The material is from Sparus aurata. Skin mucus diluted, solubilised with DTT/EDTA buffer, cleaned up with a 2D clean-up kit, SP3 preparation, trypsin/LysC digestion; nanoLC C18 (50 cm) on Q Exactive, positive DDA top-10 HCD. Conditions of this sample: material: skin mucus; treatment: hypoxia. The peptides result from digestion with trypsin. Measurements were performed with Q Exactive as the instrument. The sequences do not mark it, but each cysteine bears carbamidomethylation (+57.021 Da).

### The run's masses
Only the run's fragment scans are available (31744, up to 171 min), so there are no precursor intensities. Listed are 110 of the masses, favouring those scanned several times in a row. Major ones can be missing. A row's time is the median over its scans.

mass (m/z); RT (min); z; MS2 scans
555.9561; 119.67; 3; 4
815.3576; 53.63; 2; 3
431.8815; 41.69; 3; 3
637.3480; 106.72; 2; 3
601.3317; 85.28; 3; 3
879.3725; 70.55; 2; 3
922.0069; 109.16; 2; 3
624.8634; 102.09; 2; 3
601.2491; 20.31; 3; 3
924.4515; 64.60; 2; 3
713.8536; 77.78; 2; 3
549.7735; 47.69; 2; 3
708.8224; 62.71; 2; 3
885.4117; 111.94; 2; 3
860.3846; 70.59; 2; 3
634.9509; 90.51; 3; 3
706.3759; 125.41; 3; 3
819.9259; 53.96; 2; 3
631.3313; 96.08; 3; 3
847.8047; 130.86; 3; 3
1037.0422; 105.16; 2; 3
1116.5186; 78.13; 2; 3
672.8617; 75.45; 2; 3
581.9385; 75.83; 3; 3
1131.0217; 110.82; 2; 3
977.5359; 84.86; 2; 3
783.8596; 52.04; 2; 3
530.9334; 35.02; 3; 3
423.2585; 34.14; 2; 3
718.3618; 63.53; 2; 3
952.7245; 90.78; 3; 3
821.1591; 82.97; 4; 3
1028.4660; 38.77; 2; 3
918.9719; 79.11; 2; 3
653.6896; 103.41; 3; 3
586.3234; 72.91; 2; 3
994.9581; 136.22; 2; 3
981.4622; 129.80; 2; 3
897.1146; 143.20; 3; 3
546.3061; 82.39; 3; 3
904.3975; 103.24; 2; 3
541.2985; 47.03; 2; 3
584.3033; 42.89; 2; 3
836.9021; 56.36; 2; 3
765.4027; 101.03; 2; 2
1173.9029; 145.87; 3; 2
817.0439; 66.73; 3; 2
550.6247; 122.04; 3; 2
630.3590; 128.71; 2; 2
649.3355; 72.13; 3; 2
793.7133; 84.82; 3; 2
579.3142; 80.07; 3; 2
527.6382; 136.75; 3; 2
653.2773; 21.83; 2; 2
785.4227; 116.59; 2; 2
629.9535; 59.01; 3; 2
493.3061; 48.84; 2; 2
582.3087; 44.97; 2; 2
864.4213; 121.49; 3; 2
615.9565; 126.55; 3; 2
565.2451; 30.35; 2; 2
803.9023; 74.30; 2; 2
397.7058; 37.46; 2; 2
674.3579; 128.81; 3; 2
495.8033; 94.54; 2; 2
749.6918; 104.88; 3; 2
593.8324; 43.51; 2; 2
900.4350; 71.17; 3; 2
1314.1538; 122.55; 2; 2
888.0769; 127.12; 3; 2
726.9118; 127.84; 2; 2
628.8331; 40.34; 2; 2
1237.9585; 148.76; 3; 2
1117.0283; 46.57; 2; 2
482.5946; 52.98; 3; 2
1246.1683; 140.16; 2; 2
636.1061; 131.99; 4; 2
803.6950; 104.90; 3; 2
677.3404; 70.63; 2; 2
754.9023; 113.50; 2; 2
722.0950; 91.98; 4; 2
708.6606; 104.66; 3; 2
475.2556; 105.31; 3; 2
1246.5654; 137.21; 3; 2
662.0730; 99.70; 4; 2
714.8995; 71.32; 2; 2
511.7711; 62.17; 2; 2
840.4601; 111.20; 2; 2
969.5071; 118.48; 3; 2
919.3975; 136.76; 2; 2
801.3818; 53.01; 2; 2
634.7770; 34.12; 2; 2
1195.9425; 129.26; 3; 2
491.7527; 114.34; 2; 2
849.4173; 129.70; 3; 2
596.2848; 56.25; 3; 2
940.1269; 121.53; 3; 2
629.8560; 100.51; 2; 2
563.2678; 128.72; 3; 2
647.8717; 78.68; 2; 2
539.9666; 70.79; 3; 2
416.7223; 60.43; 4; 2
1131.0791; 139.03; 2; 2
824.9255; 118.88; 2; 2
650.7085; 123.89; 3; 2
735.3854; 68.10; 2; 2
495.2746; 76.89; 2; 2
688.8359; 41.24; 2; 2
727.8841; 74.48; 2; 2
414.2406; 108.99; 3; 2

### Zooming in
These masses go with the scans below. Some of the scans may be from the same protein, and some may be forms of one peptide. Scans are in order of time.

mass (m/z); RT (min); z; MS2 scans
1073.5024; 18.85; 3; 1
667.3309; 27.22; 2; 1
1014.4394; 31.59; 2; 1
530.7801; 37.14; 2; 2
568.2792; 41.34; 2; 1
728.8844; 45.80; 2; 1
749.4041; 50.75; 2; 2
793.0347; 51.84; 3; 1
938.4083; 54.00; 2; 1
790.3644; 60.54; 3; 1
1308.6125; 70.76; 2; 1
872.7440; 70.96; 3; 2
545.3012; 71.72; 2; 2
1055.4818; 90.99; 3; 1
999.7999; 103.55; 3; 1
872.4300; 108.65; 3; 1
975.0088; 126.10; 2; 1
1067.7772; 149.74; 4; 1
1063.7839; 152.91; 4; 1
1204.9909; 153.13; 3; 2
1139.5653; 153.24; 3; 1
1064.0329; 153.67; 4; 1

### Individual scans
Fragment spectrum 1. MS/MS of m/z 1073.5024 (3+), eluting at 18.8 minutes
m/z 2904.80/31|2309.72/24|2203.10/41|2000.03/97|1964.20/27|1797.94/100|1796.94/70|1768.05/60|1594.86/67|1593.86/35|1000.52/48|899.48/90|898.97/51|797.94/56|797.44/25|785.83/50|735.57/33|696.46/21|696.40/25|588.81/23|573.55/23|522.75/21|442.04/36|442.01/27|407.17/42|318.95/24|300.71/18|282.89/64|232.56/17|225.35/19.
Fragment annotation: -
ID: no confident match

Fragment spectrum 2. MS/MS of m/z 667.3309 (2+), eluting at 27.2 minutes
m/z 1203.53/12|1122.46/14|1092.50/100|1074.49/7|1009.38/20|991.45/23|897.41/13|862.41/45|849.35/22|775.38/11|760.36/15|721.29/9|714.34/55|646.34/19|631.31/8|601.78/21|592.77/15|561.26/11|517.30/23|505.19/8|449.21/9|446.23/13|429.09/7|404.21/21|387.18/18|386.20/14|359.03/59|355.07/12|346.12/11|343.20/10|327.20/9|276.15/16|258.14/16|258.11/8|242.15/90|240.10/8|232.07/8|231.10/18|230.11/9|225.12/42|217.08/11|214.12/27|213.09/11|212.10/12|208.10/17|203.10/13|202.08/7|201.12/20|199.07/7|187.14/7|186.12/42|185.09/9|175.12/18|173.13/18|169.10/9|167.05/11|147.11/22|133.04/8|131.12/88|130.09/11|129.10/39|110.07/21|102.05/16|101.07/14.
Fragment annotation: y1+ (147.11); y2+ (276.15); y3+ (404.21); y4+ (517.30); y5+ (646.34); y6+ (775.38); y7+ (862.41); y8+ (991.45); y9+ (1092.50); b2+ (242.15); b3+ (343.20); y1-H2O+ (129.10); y1-NH3+ (130.09); y2-H2O+ (258.14); y3-H2O+ (386.20); y3-NH3+ (387.18); y9-H2O+ (1074.49); y10-NH3+ (1203.53); y10-H2O++ (601.78); b2-NH3+ (225.12); internal ESE (346.12); immonium Q (101.07); immonium E (102.05)
ID: LQTESEELQEK (confident)

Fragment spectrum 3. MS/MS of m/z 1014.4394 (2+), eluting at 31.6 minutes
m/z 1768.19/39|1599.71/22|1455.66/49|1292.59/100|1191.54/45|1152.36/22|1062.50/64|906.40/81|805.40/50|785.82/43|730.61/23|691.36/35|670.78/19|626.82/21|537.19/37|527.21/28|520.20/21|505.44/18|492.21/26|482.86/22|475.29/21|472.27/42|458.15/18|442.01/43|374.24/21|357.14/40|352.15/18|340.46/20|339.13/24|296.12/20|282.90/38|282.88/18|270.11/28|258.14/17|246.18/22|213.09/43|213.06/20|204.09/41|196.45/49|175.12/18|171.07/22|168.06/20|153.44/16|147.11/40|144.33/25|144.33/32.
Fragment annotation: y1+ (147.11); y2+ (246.18); y3+ (374.24); y4+ (475.29); y6+ (691.36); y7+ (805.40); y9+ (1062.50); y10+ (1191.54); y11+ (1292.59); y12+ (1455.66); y14+ (1599.71); y16++ (906.40); b3-H2O+ (296.12); internal PDG (270.11); internal SYT (352.15); internal SPDG (357.14); internal PDGSY (520.20)
ID: ESPDGSYTEEQNSETQVK (confident)

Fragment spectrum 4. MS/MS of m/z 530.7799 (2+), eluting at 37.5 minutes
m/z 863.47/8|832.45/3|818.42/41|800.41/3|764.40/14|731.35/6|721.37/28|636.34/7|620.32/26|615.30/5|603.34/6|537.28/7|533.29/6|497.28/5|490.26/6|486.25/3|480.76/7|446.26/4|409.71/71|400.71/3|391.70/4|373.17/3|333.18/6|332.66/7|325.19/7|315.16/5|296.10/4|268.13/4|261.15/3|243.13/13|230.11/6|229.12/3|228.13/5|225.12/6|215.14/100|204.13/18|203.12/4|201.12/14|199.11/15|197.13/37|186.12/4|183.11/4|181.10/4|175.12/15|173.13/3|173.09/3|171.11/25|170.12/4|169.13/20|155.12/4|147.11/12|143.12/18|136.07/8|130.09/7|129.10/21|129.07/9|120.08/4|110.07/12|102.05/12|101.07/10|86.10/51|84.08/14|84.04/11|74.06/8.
Fragment annotation: y1+ (147.11); y2+ (204.13); y3+ (333.18); y4+ (446.26); y5+ (533.29); y6+ (620.32); y7+ (721.37); y8+ (818.42); y8++ (409.71); b2+ (243.13); b6+ (615.30); y1-H2O+ (129.10); y1-NH3+ (130.09); y2-H2O+ (186.12); y3-H2O+ (315.16); y8-H2O+ (800.41); y8-H2O++ (400.71); b2-H2O+ (225.12); a1+ (102.05); a2+ (215.14); internal PT-CO (171.11); internal SL-CO (173.13); internal PT-H2O (181.10); internal SL-H2O (183.11); internal PT (199.11); internal SL (201.12); internal PTSS (373.17); internal PTSSL (486.25); immonium T (74.06); immonium E-H2O (84.04); immonium K-NH3 (84.08); immonium L/I (86.10)
ID: EIPTSSLEGK (confident)

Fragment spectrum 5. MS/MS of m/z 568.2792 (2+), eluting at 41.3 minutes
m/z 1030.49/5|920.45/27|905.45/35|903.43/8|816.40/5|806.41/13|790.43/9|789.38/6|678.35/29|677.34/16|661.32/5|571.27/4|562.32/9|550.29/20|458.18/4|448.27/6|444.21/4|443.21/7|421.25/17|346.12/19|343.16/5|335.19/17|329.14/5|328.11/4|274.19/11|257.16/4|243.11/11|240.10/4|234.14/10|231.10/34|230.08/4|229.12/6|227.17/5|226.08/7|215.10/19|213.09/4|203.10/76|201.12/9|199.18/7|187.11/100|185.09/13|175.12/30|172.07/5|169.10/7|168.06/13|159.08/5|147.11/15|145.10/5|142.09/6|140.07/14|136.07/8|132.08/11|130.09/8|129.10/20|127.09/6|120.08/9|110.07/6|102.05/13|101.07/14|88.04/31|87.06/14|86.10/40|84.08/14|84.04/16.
Fragment annotation: y1+ (147.11); y2+ (234.14); y3+ (335.19); y4+ (448.27); y5+ (562.32); y6+ (677.34); y7+ (790.43); y8+ (905.45); b2+ (231.10); b3+ (346.12); y1-H2O+ (129.10); y1-NH3+ (130.09); b2-H2O+ (213.09); b3-H2O+ (328.11); a2+ (203.10); internal LDN (343.16); internal DNLT (444.21); internal DLDN (458.18); immonium E-H2O (84.04); immonium K-NH3 (84.08); immonium L/I (86.10); immonium N (87.06); immonium D (88.04); immonium E (102.05)
ID: TEDLDNLTSK (confident)

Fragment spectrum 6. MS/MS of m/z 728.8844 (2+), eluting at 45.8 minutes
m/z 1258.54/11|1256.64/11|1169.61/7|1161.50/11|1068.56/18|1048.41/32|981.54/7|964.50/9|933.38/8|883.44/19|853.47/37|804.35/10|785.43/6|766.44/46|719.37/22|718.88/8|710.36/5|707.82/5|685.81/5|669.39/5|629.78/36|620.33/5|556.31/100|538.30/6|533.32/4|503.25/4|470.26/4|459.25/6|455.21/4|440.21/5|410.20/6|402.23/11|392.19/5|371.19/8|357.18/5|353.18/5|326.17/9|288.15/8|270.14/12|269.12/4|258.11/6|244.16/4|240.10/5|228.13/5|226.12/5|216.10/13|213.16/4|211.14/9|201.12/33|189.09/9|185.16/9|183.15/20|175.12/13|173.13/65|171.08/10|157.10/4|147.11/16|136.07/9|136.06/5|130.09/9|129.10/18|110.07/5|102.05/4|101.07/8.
Fragment annotation: y1+ (147.11); y4+ (402.23); y5+ (459.25); y6+ (556.31); y7+ (669.39); y8+ (766.44); y9+ (853.47); y10+ (981.54); y11+ (1068.56); y12+ (1169.61); y13+ (1256.64); b2+ (201.12); b3+ (288.15); y1-H2O+ (129.10); y1-NH3+ (130.09); y6-H2O+ (538.30); y10-NH3+ (964.50); b3-H2O+ (270.14); b4-H2O+ (371.19); a2+ (173.13); internal ST-H2O (171.08); internal PL-CO (183.15); internal ST (189.09); internal PL (211.14); internal SQ (216.10); internal PGPSA (410.20); immonium Q (101.07)
ID: SLSTSQSPLPGPSAK (confident)

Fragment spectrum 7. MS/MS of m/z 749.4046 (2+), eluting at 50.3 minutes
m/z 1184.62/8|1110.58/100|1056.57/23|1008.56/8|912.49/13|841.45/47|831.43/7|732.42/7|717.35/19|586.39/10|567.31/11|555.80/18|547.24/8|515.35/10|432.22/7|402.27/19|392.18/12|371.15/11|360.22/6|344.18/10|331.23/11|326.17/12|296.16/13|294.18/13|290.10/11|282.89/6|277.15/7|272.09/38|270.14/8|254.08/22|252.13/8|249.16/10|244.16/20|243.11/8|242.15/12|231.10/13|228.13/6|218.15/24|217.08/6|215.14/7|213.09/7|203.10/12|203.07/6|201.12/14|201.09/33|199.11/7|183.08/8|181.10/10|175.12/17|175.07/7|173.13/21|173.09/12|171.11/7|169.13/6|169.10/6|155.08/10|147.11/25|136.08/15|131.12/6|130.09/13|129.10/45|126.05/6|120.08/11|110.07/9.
Fragment annotation: y1+ (147.11); y2+ (218.15); y3+ (331.23); y4+ (402.27); y5+ (515.35); y6+ (586.39); y10+ (1056.57); y11+ (1184.62); b2+ (201.09); y1-H2O+ (129.10); y1-NH3+ (130.09); y2-NH3+ (201.12); b2-H2O+ (183.08); b3-H2O+ (296.16); a2+ (173.09)
ID: EALQNNNQALAIAK (confident)

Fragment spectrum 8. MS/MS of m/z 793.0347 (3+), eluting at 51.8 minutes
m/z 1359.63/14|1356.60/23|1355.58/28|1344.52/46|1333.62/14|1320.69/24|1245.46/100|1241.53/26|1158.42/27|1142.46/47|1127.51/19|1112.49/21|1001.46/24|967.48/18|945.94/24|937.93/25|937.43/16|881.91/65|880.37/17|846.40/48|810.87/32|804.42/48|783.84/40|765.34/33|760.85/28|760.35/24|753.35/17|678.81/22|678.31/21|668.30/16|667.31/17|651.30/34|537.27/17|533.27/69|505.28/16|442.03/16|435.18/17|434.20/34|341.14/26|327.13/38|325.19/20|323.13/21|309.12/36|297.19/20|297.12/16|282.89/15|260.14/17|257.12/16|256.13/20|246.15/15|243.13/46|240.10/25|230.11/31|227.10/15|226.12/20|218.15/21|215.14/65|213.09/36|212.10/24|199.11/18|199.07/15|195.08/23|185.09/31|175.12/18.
Fragment annotation: y2+ (218.15); y11+ (1333.62); y11++ (667.31); y12++ (760.35); y13++ (810.87); y14++ (846.40); y15++ (881.91); y16++ (945.94); y16-NH3++ (937.43); y17-NH3++ (1001.46); b2-H2O+ (213.09); b3-H2O+ (341.14); b6-H2O+ (668.30); y12++ isotope (760.85); y16-NH3++ isotope (937.93)
ID: ETQQQAATWEDTEREEVQAK (probable)

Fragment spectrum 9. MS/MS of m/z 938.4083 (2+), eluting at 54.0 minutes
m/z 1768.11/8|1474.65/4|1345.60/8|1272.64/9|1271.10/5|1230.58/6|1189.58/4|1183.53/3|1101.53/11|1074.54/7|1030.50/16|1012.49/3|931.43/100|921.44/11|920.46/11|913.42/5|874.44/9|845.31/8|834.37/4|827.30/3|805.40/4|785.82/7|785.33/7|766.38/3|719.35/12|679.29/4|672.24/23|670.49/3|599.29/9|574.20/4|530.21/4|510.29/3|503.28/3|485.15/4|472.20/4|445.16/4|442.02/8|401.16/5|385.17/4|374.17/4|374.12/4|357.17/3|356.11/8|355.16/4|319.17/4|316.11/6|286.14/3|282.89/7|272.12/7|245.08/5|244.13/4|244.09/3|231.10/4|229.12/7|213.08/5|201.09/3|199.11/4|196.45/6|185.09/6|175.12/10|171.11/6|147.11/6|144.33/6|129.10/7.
Fragment annotation: -
ID: unknown

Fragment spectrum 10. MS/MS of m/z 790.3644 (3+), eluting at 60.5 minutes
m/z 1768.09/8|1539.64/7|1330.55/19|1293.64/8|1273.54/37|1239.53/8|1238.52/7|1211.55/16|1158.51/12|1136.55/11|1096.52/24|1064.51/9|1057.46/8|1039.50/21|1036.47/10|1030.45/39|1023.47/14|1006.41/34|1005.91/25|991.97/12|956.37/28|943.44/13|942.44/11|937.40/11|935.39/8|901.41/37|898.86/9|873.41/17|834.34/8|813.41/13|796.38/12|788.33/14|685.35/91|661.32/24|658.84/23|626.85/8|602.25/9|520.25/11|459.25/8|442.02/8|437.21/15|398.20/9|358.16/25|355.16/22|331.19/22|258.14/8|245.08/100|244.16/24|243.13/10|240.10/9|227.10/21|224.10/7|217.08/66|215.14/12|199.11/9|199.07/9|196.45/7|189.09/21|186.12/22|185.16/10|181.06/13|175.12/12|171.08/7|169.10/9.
Fragment annotation: y2+ (244.16); y3+ (331.19); y4+ (459.25); y6+ (685.35); y7+ (813.41); y8+ (942.44); y9+ (1039.50); y9++ (520.25); y10+ (1096.52); y11+ (1211.55); b2+ (217.08); b6+ (602.25); b7+ (788.33); b8+ (901.41); b9+ (1030.45); b10+ (1158.51); b11+ (1273.54); b12+ (1330.55); y7-NH3+ (796.38); y7-H2O++ (398.20); b2-H2O+ (199.07); b15-NH3++ (834.34); a2+ (189.09); a8+ (873.41); internal PE-CO (199.11); internal LE-CO (215.14); internal PE (227.10); internal LE (243.13); internal PEQ (355.16); y8+ isotope (943.44)
ID: SEGGRDWLEQDGPEQPEQSPK (confident)

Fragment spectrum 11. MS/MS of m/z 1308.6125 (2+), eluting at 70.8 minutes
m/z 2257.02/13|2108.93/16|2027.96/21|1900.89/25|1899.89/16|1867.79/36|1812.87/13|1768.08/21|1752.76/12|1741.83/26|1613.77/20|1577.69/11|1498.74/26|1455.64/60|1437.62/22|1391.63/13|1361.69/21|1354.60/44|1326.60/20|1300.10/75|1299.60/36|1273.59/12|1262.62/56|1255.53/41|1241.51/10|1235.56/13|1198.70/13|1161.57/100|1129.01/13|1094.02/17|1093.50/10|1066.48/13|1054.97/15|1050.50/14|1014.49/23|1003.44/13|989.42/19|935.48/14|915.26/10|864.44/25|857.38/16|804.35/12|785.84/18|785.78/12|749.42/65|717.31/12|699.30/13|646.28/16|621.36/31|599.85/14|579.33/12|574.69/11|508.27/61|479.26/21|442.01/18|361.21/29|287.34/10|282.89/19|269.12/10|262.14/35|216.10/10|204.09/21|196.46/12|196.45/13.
Fragment annotation: y2+ (262.14); y3+ (361.21); y4+ (508.27); y5+ (621.36); y7+ (749.42); y8+ (864.44); y9+ (935.48); y11+ (1161.57); y12+ (1262.62); y13+ (1361.69); y14+ (1498.74); y15+ (1613.77); y17+ (1741.83); y18+ (1812.87); y19+ (1899.89); y21+ (2027.96); y21++ (1014.49); b3+ (216.10); b8+ (646.28); b9+ (717.31); b10+ (804.35); b13+ (1003.44); b15+ (1255.53); b16+ (1354.60); b17+ (1455.64); b20+ (1752.76); b21+ (1867.79); b24+ (2108.93); b24++ (1054.97); b27++ (1235.56); b9-H2O+ (699.30); b11-H2O+ (857.38); b17-H2O+ (1437.62); b23-H2O++ (989.42); a16+ (1326.60); precursor-H2O++ (1299.60); precursor-NH3++ (1300.10); y19+ isotope (1900.89)
ID: AGSSQSAGASAGADHVTPEADGALFVDK (confident)

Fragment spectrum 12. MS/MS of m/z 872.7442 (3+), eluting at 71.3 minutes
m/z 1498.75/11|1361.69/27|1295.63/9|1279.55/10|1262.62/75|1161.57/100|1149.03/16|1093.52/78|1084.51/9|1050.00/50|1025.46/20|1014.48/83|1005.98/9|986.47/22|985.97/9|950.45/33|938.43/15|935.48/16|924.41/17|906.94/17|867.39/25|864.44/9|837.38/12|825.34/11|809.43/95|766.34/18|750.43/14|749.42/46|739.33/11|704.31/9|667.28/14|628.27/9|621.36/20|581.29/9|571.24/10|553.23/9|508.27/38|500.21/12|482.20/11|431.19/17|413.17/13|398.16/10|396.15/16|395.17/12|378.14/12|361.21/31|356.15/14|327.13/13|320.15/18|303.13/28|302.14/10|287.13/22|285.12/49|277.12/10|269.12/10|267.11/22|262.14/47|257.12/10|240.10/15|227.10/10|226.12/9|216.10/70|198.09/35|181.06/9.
The same neutral mass as scan 11, in a different charge state. Recurring here: scan 11's y7+, y8+, y9+, y11+, y12+, y13+, y14+ and y21++.
Fragment annotation: y2+ (262.14); y3+ (361.21); y4+ (508.27); y5+ (621.36); y7+ (749.42); y8+ (864.44); y9+ (935.48); y11+ (1161.57); y11++ (581.29); y12+ (1262.62); y13+ (1361.69); y14+ (1498.75); y18++ (906.94); y19++ (950.45); y20++ (985.97); y21++ (1014.48); y22++ (1050.00); y23++ (1093.52); b3+ (216.10); b4+ (303.13); b5+ (431.19); b15++ (628.27); y23-H2O++ (1084.51); y24-NH3++ (1149.03); b3-H2O+ (198.09); b4-H2O+ (285.12); b5-H2O+ (413.17); b6-H2O+ (500.21); b7-H2O+ (571.24); internal PE (227.10); internal QSA-H2O (269.12); internal QSA (287.13); y20++ isotope (986.47)
ID: AGSSQSAGASAGADHVTPEADGALFVDK (confident)

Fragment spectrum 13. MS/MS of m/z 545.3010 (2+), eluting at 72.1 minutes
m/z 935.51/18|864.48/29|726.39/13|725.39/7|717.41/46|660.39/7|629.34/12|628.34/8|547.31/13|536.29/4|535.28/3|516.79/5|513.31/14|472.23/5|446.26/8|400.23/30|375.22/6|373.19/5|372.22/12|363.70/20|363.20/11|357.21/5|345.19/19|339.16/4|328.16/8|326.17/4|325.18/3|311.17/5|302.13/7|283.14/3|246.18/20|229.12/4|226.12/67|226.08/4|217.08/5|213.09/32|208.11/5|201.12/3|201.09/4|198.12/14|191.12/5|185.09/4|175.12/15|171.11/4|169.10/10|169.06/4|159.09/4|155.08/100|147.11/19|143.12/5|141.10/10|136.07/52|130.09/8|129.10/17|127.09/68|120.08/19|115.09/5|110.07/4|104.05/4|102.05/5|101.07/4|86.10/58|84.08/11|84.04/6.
Fragment annotation: y1+ (147.11); y2+ (246.18); y3+ (375.22); y4+ (446.26); y5+ (547.31); y6+ (660.39); y7+ (717.41); y8+ (864.48); y9+ (935.51); y10++ (516.79); b2+ (155.08); b3+ (226.12); b4+ (373.19); y1-H2O+ (129.10); y1-NH3+ (130.09); y3-H2O+ (357.21); b3-H2O+ (208.11); a2+ (127.09); a3+ (198.12); a4+ (345.19); precursor-H2O++ (536.29); internal PA-CO (141.10); internal GL-CO (143.12); internal PA (169.10); internal GL (171.11); internal AE (201.09); internal EV-CO (201.12); internal EV (229.12); internal TAE (302.13); immonium E-H2O (84.04); immonium K-NH3 (84.08); immonium L/I (86.10); immonium E (102.05); immonium F (120.08)
ID: GPAFGLTAEVK (confident)

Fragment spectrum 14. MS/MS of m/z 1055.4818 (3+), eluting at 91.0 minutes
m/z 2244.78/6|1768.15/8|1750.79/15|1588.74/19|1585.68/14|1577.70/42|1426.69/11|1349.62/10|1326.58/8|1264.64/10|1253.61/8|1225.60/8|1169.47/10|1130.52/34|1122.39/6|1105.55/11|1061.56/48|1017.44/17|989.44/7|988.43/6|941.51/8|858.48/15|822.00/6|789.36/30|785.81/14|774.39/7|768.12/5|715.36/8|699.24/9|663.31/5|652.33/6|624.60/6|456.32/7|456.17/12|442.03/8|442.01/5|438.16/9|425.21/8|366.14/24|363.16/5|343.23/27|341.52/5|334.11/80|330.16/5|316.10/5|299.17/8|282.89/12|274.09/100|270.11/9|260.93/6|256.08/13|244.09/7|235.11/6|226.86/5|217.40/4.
Fragment annotation: -
ID: no confident match

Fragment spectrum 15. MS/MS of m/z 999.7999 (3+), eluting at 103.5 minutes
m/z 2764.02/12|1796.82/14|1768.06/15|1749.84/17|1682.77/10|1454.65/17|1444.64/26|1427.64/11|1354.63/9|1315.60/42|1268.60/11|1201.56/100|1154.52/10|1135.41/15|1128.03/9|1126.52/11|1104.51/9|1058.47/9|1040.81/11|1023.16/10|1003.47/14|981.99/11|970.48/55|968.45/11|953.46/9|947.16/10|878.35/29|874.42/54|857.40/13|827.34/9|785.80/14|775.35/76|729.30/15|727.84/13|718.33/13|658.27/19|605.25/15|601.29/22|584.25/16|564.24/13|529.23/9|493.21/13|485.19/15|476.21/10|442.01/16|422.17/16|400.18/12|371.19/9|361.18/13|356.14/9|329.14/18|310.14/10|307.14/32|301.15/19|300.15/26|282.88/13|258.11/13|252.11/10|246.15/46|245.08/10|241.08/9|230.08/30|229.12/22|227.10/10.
Fragment annotation: y2+ (246.15); y3+ (361.18); y4+ (476.21); y5+ (605.25); y6+ (718.33); y7+ (775.35); y8+ (874.42); y9+ (1003.47); y10+ (1104.51); y11+ (1201.56); y11++ (601.29); y12+ (1315.60); y13+ (1444.64); b3+ (230.08); b4+ (329.14); b5+ (400.18); b6+ (529.23); b7+ (658.27); b8+ (729.30); b9+ (857.40); b10+ (970.48); b14+ (1454.65); b14++ (727.84); b16+ (1682.77); b17+ (1796.82); y13-NH3+ (1427.64); y20-NH3++ (1126.52); b10-NH3+ (953.46); a4+ (301.15); internal PE (227.10); internal EV (229.12); internal ED (245.08); internal VAE (300.15); internal PEE (356.14); internal PEEE (485.19); internal PEEEV (584.25)
ID: DGGVAEEAKLPEEEVENPTEVGLEDDAR (confident)

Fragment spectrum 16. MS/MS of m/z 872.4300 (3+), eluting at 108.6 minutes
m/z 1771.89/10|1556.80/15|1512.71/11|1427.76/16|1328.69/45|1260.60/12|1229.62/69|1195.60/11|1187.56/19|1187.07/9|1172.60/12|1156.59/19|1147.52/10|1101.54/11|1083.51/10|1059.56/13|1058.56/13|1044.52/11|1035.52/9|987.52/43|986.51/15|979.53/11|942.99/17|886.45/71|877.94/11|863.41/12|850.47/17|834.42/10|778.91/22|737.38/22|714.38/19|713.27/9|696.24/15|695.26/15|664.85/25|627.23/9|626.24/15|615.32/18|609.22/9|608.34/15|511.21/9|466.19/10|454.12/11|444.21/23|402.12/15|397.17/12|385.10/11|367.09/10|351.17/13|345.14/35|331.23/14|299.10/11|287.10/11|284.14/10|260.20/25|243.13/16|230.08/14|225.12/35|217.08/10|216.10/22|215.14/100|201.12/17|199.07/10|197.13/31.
Fragment annotation: y2+ (260.20); y3+ (331.23); y5+ (608.34); y6+ (737.38); y7+ (850.47); y8+ (987.52); y9+ (1058.56); y10+ (1172.60); y11+ (1229.62); y11++ (615.32); y12+ (1328.69); y12++ (664.85); y13+ (1427.76); y13++ (714.38); y14+ (1556.80); y14++ (778.91); y16+ (1771.89); y16++ (886.45); y17++ (942.99); y18++ (986.51); y22++ (1187.07); b2+ (243.13); y15-NH3++ (834.42); y16-NH3++ (877.94); b2-H2O+ (225.12); b4-H2O+ (397.17); b5-H2O+ (511.21); b6-H2O+ (626.24); b6-NH3+ (627.23); b7-H2O+ (713.27); a2+ (215.14); internal SI (201.12); internal SQ (216.10); internal DN (230.08); internal GDN (287.10); internal SQE (345.14); internal GDND (402.12); internal SQEV (444.21); y9+ isotope (1059.56); y22++ isotope (1187.56)
ID: ELGDNDSISQEVVGNAHIENYALK (probable)

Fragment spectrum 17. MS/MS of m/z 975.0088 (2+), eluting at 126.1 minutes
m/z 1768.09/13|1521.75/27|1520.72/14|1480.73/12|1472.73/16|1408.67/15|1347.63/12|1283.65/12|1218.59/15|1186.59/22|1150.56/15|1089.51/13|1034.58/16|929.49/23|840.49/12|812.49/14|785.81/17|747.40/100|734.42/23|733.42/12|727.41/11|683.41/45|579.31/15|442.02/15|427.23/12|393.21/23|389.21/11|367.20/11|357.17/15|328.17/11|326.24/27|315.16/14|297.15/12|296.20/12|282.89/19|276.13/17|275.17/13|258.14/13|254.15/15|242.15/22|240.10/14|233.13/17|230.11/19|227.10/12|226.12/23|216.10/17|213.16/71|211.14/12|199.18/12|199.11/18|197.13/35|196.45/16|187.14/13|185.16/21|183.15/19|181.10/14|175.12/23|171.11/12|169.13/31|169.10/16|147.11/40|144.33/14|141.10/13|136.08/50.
Fragment annotation: -
ID: unknown

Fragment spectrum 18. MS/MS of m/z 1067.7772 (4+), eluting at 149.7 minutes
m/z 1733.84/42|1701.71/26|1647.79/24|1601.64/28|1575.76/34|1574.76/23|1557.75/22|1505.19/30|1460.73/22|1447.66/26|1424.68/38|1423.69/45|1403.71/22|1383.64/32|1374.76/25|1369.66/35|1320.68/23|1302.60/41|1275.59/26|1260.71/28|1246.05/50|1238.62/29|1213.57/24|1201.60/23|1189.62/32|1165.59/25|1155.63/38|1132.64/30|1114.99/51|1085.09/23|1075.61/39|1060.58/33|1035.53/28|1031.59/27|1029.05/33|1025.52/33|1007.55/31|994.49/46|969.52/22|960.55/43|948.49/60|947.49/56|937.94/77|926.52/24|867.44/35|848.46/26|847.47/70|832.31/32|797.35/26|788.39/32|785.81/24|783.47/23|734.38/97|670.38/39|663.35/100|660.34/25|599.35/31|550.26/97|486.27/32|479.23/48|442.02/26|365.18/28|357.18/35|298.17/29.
Fragment annotation: y3+ (365.18); y4+ (479.23); y5+ (550.26); y6+ (663.35); y7+ (734.38); y8+ (847.47); y9+ (960.55); y10+ (1031.59); y11+ (1132.64); b17++ (937.94); b18++ (994.49); y5-CH4SO+ (486.27); y6-CH4SO+ (599.35); y7-CH4SO+ (670.38); y8-CH4SO+ (783.47); b4-H2O+ (357.18); b14-NH3+ (1557.75)
ID: ATTTYGLKPHDIFEANDLFENGNMTQVQTALLALANM[+15.9949]AK (probable)

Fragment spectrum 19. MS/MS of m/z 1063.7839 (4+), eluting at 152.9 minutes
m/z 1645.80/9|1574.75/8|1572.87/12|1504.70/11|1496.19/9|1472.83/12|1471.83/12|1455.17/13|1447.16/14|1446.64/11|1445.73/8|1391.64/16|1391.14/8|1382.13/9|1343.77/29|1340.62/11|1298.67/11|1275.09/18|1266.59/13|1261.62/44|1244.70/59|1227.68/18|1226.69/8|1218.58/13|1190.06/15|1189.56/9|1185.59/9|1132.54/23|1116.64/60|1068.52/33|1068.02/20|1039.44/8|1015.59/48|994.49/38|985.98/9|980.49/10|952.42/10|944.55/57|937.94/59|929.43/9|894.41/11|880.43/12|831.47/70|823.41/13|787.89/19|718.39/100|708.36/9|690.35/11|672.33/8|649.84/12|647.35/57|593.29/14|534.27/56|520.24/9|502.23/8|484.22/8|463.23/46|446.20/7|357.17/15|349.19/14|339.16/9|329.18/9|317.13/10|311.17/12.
Against scan 18, this peptide measures about 15.97 Da lighter. The peaks in common include scan 18's b17++ and b18++. Shifted by that mass: scan 18's y10+ to 1015.59, y11+ to 1116.64.
Fragment annotation: y3+ (349.19); y4+ (463.23); y5+ (534.27); y6+ (647.35); y7+ (718.39); y8+ (831.47); y9+ (944.55); y10+ (1015.59); y11+ (1116.64); y12+ (1244.70); y13+ (1343.77); y14+ (1471.83); y15+ (1572.87); b7+ (708.36); b11+ (1185.59); b11++ (593.29); b12+ (1298.67); b12++ (649.84); b13+ (1445.73); b14++ (787.89); b15+ (1645.80); b15++ (823.41); b16++ (880.43); b17++ (937.94); b18++ (994.49); b19++ (1068.02); b20++ (1132.54); b21++ (1189.56); b23++ (1275.09); b24++ (1340.62); b25++ (1391.14); b26++ (1455.17); b27++ (1504.70); y4-NH3+ (446.20); y12-H2O+ (1226.69); y12-NH3+ (1227.68); b4-H2O+ (357.17); b5-H2O+ (520.24); b7-H2O+ (690.35); b17-NH3++ (929.43); b18-NH3++ (985.98); b23-NH3++ (1266.59); b25-H2O++ (1382.13); b27-NH3++ (1496.19); internal TQV-H2O (311.17); internal ANM (317.13); internal TQV (329.18); b19++ isotope (1068.52); b21++ isotope (1190.06); b25++ isotope (1391.64); y14+ isotope (1472.83)
ID: ATTTYGLKPHDIFEANDLFENGNMTQVQTALLALANMAK (confident)

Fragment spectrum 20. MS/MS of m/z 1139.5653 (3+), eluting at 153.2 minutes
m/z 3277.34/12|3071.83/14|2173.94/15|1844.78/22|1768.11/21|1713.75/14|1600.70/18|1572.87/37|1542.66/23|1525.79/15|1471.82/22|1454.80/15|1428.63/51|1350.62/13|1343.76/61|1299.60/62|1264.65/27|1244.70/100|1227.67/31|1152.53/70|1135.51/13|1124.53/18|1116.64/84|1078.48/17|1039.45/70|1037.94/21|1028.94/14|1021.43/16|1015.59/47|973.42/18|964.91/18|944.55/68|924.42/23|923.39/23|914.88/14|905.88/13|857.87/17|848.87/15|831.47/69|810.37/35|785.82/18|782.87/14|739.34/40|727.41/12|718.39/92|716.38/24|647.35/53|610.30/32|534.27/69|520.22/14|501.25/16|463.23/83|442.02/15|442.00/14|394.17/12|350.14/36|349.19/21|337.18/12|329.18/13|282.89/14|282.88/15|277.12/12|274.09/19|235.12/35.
Against scan 19, this peptide measures about 835.43 Da lighter. Recurring here: scan 19's y8+, y9+, y10+, y11+, y12+, y13+, y14+ and y15+. Moved by the same mass, divided by the ion's charge: scan 19's b11+ to 350.14 (b3+ here), b12+ to 463.23 (b4+ here), b13+ to 610.30 (b5+ here), b15+ to 810.37 (b7+ here), b17++ to 520.22 (b9++ here).
Fragment annotation: y3+ (349.19); y5+ (534.27); y6+ (647.35); y7+ (718.39); y8+ (831.47); y9+ (944.55); y10+ (1015.59); y11+ (1116.64); y12+ (1244.70); y13+ (1343.76); y14+ (1471.82); y15+ (1572.87); b2+ (235.12); b3+ (350.14); b4+ (463.23); b5+ (610.30); b6+ (739.34); b7+ (810.37); b8+ (924.42); b9+ (1039.45); b9++ (520.22); b10+ (1152.53); b11+ (1299.60); b12+ (1428.63); b15+ (1713.75); b16+ (1844.78); b17++ (973.42); y12-NH3+ (1227.67); y14-NH3+ (1454.80); y14-H2O++ (727.41); b9-H2O+ (1021.43); b15-NH3++ (848.87); b17-NH3++ (964.91); b18-NH3++ (1028.94); b19-NH3++ (1078.48); a10+ (1124.53); internal FE (277.12); internal TQV (329.18)
ID: PHDIFEANDLFENGNMTQVQTALLALANMAK (confident)

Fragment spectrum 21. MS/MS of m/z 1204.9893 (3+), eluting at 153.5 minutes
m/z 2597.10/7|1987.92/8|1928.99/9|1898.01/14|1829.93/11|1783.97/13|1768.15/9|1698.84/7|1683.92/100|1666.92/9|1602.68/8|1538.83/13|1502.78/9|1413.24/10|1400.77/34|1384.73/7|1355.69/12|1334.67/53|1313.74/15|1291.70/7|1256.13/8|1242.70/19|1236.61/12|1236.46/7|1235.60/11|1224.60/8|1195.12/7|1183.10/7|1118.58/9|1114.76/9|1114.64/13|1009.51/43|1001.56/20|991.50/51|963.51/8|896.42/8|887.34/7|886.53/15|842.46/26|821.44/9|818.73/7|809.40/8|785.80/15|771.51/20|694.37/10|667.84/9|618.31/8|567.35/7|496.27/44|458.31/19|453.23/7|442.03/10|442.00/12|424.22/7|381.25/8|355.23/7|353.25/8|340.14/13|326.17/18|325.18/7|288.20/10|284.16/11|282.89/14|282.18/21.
Fragment annotation: -
ID: unidentified

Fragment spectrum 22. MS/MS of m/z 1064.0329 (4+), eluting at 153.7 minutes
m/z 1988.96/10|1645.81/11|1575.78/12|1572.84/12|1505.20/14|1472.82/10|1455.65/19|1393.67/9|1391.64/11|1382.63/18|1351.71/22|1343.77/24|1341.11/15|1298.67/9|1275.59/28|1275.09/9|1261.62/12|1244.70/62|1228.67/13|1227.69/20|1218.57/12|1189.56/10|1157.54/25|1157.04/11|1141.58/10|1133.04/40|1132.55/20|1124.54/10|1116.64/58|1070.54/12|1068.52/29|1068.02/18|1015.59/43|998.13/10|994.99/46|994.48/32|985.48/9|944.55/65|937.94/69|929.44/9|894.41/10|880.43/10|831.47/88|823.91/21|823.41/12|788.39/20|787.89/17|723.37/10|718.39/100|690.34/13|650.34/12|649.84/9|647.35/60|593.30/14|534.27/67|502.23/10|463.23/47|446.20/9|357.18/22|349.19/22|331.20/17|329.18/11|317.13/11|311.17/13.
Compared with scan 19, this peptide measures about 1.00 Da heavier. Recurring here: scan 19's y6+, y7+, y8+, y9+, y10+, y11+, y12+ and y13+. Shifted by that mass, divided by the ion's charge: that scan's b23++ to 1275.59, b24++ to 1341.11, b25++ to 1391.64, b26++ to 1455.65, b27++ to 1505.20.
Fragment annotation: y3+ (349.19); y4+ (463.23); y5+ (534.27); y6+ (647.35); y7+ (718.39); y8+ (831.47); y9+ (944.55); y10+ (1015.59); y11+ (1116.64); y12+ (1244.70); y13+ (1343.77); b11++ (593.30); b12+ (1298.67); b12++ (649.84); b13++ (723.37); b14++ (787.89); b15+ (1645.81); b15++ (823.41); b16++ (880.43); b17++ (937.94); b18++ (994.48); b19++ (1068.02); b20++ (1132.55); b22++ (1218.57); b23++ (1275.59); b24++ (1341.11); b24+++ (894.41); b25++ (1391.64); b26++ (1455.65); b27++ (1505.20); y4-NH3+ (446.20); b4-H2O+ (357.18); b7-H2O+ (690.34); b17-NH3++ (929.44); b18-H2O++ (985.48); b25-H2O++ (1382.63); internal TQV-H2O (311.17); internal ANM (317.13); internal TQV (329.18); b12++ isotope (650.34); b14++ isotope (788.39); b15++ isotope (823.91); b18++ isotope (994.99); b19++ isotope (1068.52); b20++ isotope (1133.04)
ID: ATTTYGLKPHDIFEANDLFEN[+0.9840]GNMTQVQTALLALANMAK (likely) / ATTTYGLKPHDIFEANDLFENGN[+0.9840]MTQVQTALLALANMAK (unlikely)
The doubt is over which residue is modified.

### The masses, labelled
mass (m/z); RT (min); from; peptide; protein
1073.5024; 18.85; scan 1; unknown; -
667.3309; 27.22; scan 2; LQTESEELQEK; TMF1
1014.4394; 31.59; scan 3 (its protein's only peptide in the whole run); ESPDGSYTEEQNSETQVK; FNBP1 (rests on one peptide)
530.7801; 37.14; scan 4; EIPTSSLEGK; PYD and CARD domain containing (A0A671Y486)
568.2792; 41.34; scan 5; TEDLDNLTSK; SSH3
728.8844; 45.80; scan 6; SLSTSQSPLPGPSAK; cfdp1
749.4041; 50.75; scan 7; EALQNNNQALAIAK; a variant or close relative of T-cell-specific guanine nucleotide triphosphate-binding protein 1-like (A0A671U4N0)
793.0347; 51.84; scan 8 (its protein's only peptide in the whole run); ETQQQAATWEDTEREEVQAK; mcm3ap (rests on one peptide)
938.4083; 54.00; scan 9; unknown; -
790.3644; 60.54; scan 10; SEGGRDWLEQDGPEQPEQSPK; DNTTIP1
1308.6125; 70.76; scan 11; AGSSQSAGASAGADHVTPEADGALFVDK; PYD and CARD domain containing (A0A671Y486)
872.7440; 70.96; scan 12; AGSSQSAGASAGADHVTPEADGALFVDK; PYD and CARD domain containing (A0A671Y486)
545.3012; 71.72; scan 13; GPAFGLTAEVK; cnn2
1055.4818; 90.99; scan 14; unknown; -
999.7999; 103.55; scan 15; DGGVAEEAKLPEEEVENPTEVGLEDDAR; cfdp1
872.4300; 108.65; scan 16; ELGDNDSISQEVVGNAHIENYALK; VTA1
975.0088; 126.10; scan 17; unknown; -
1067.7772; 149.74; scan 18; ATTTYGLKPHDIFEANDLFENGNMTQVQTALLALANM[+15.9949]AK; cnn2
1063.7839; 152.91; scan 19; ATTTYGLKPHDIFEANDLFENGNMTQVQTALLALANMAK; cnn2
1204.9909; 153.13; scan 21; unknown; -
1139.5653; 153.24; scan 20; PHDIFEANDLFENGNMTQVQTALLALANMAK; cnn2
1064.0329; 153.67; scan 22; ATTTYGLKPHDIFEANDLFEN[+0.9840]GNMTQVQTALLALANMAK (site uncertain); cnn2

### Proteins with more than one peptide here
- Scans 4, 11 and 12: 2 peptides of PYD and CARD domain containing (LOC115567534, A0A671Y486). These scans cover residues 34-43 and 91-118 of its 196 residues.
- Scans 6 and 15: 2 peptides of Craniofacial development protein 1 (cfdp1, A0A671Y5V9). These scans cover residues 80-107 and 213-227 of its 307 residues.
- Scans 13, 18, 19, 20 and 22: 3 peptides of Calponin (cnn2, A0A671UK19). These scans cover residues 6-16 and 91-129 of its 316 residues.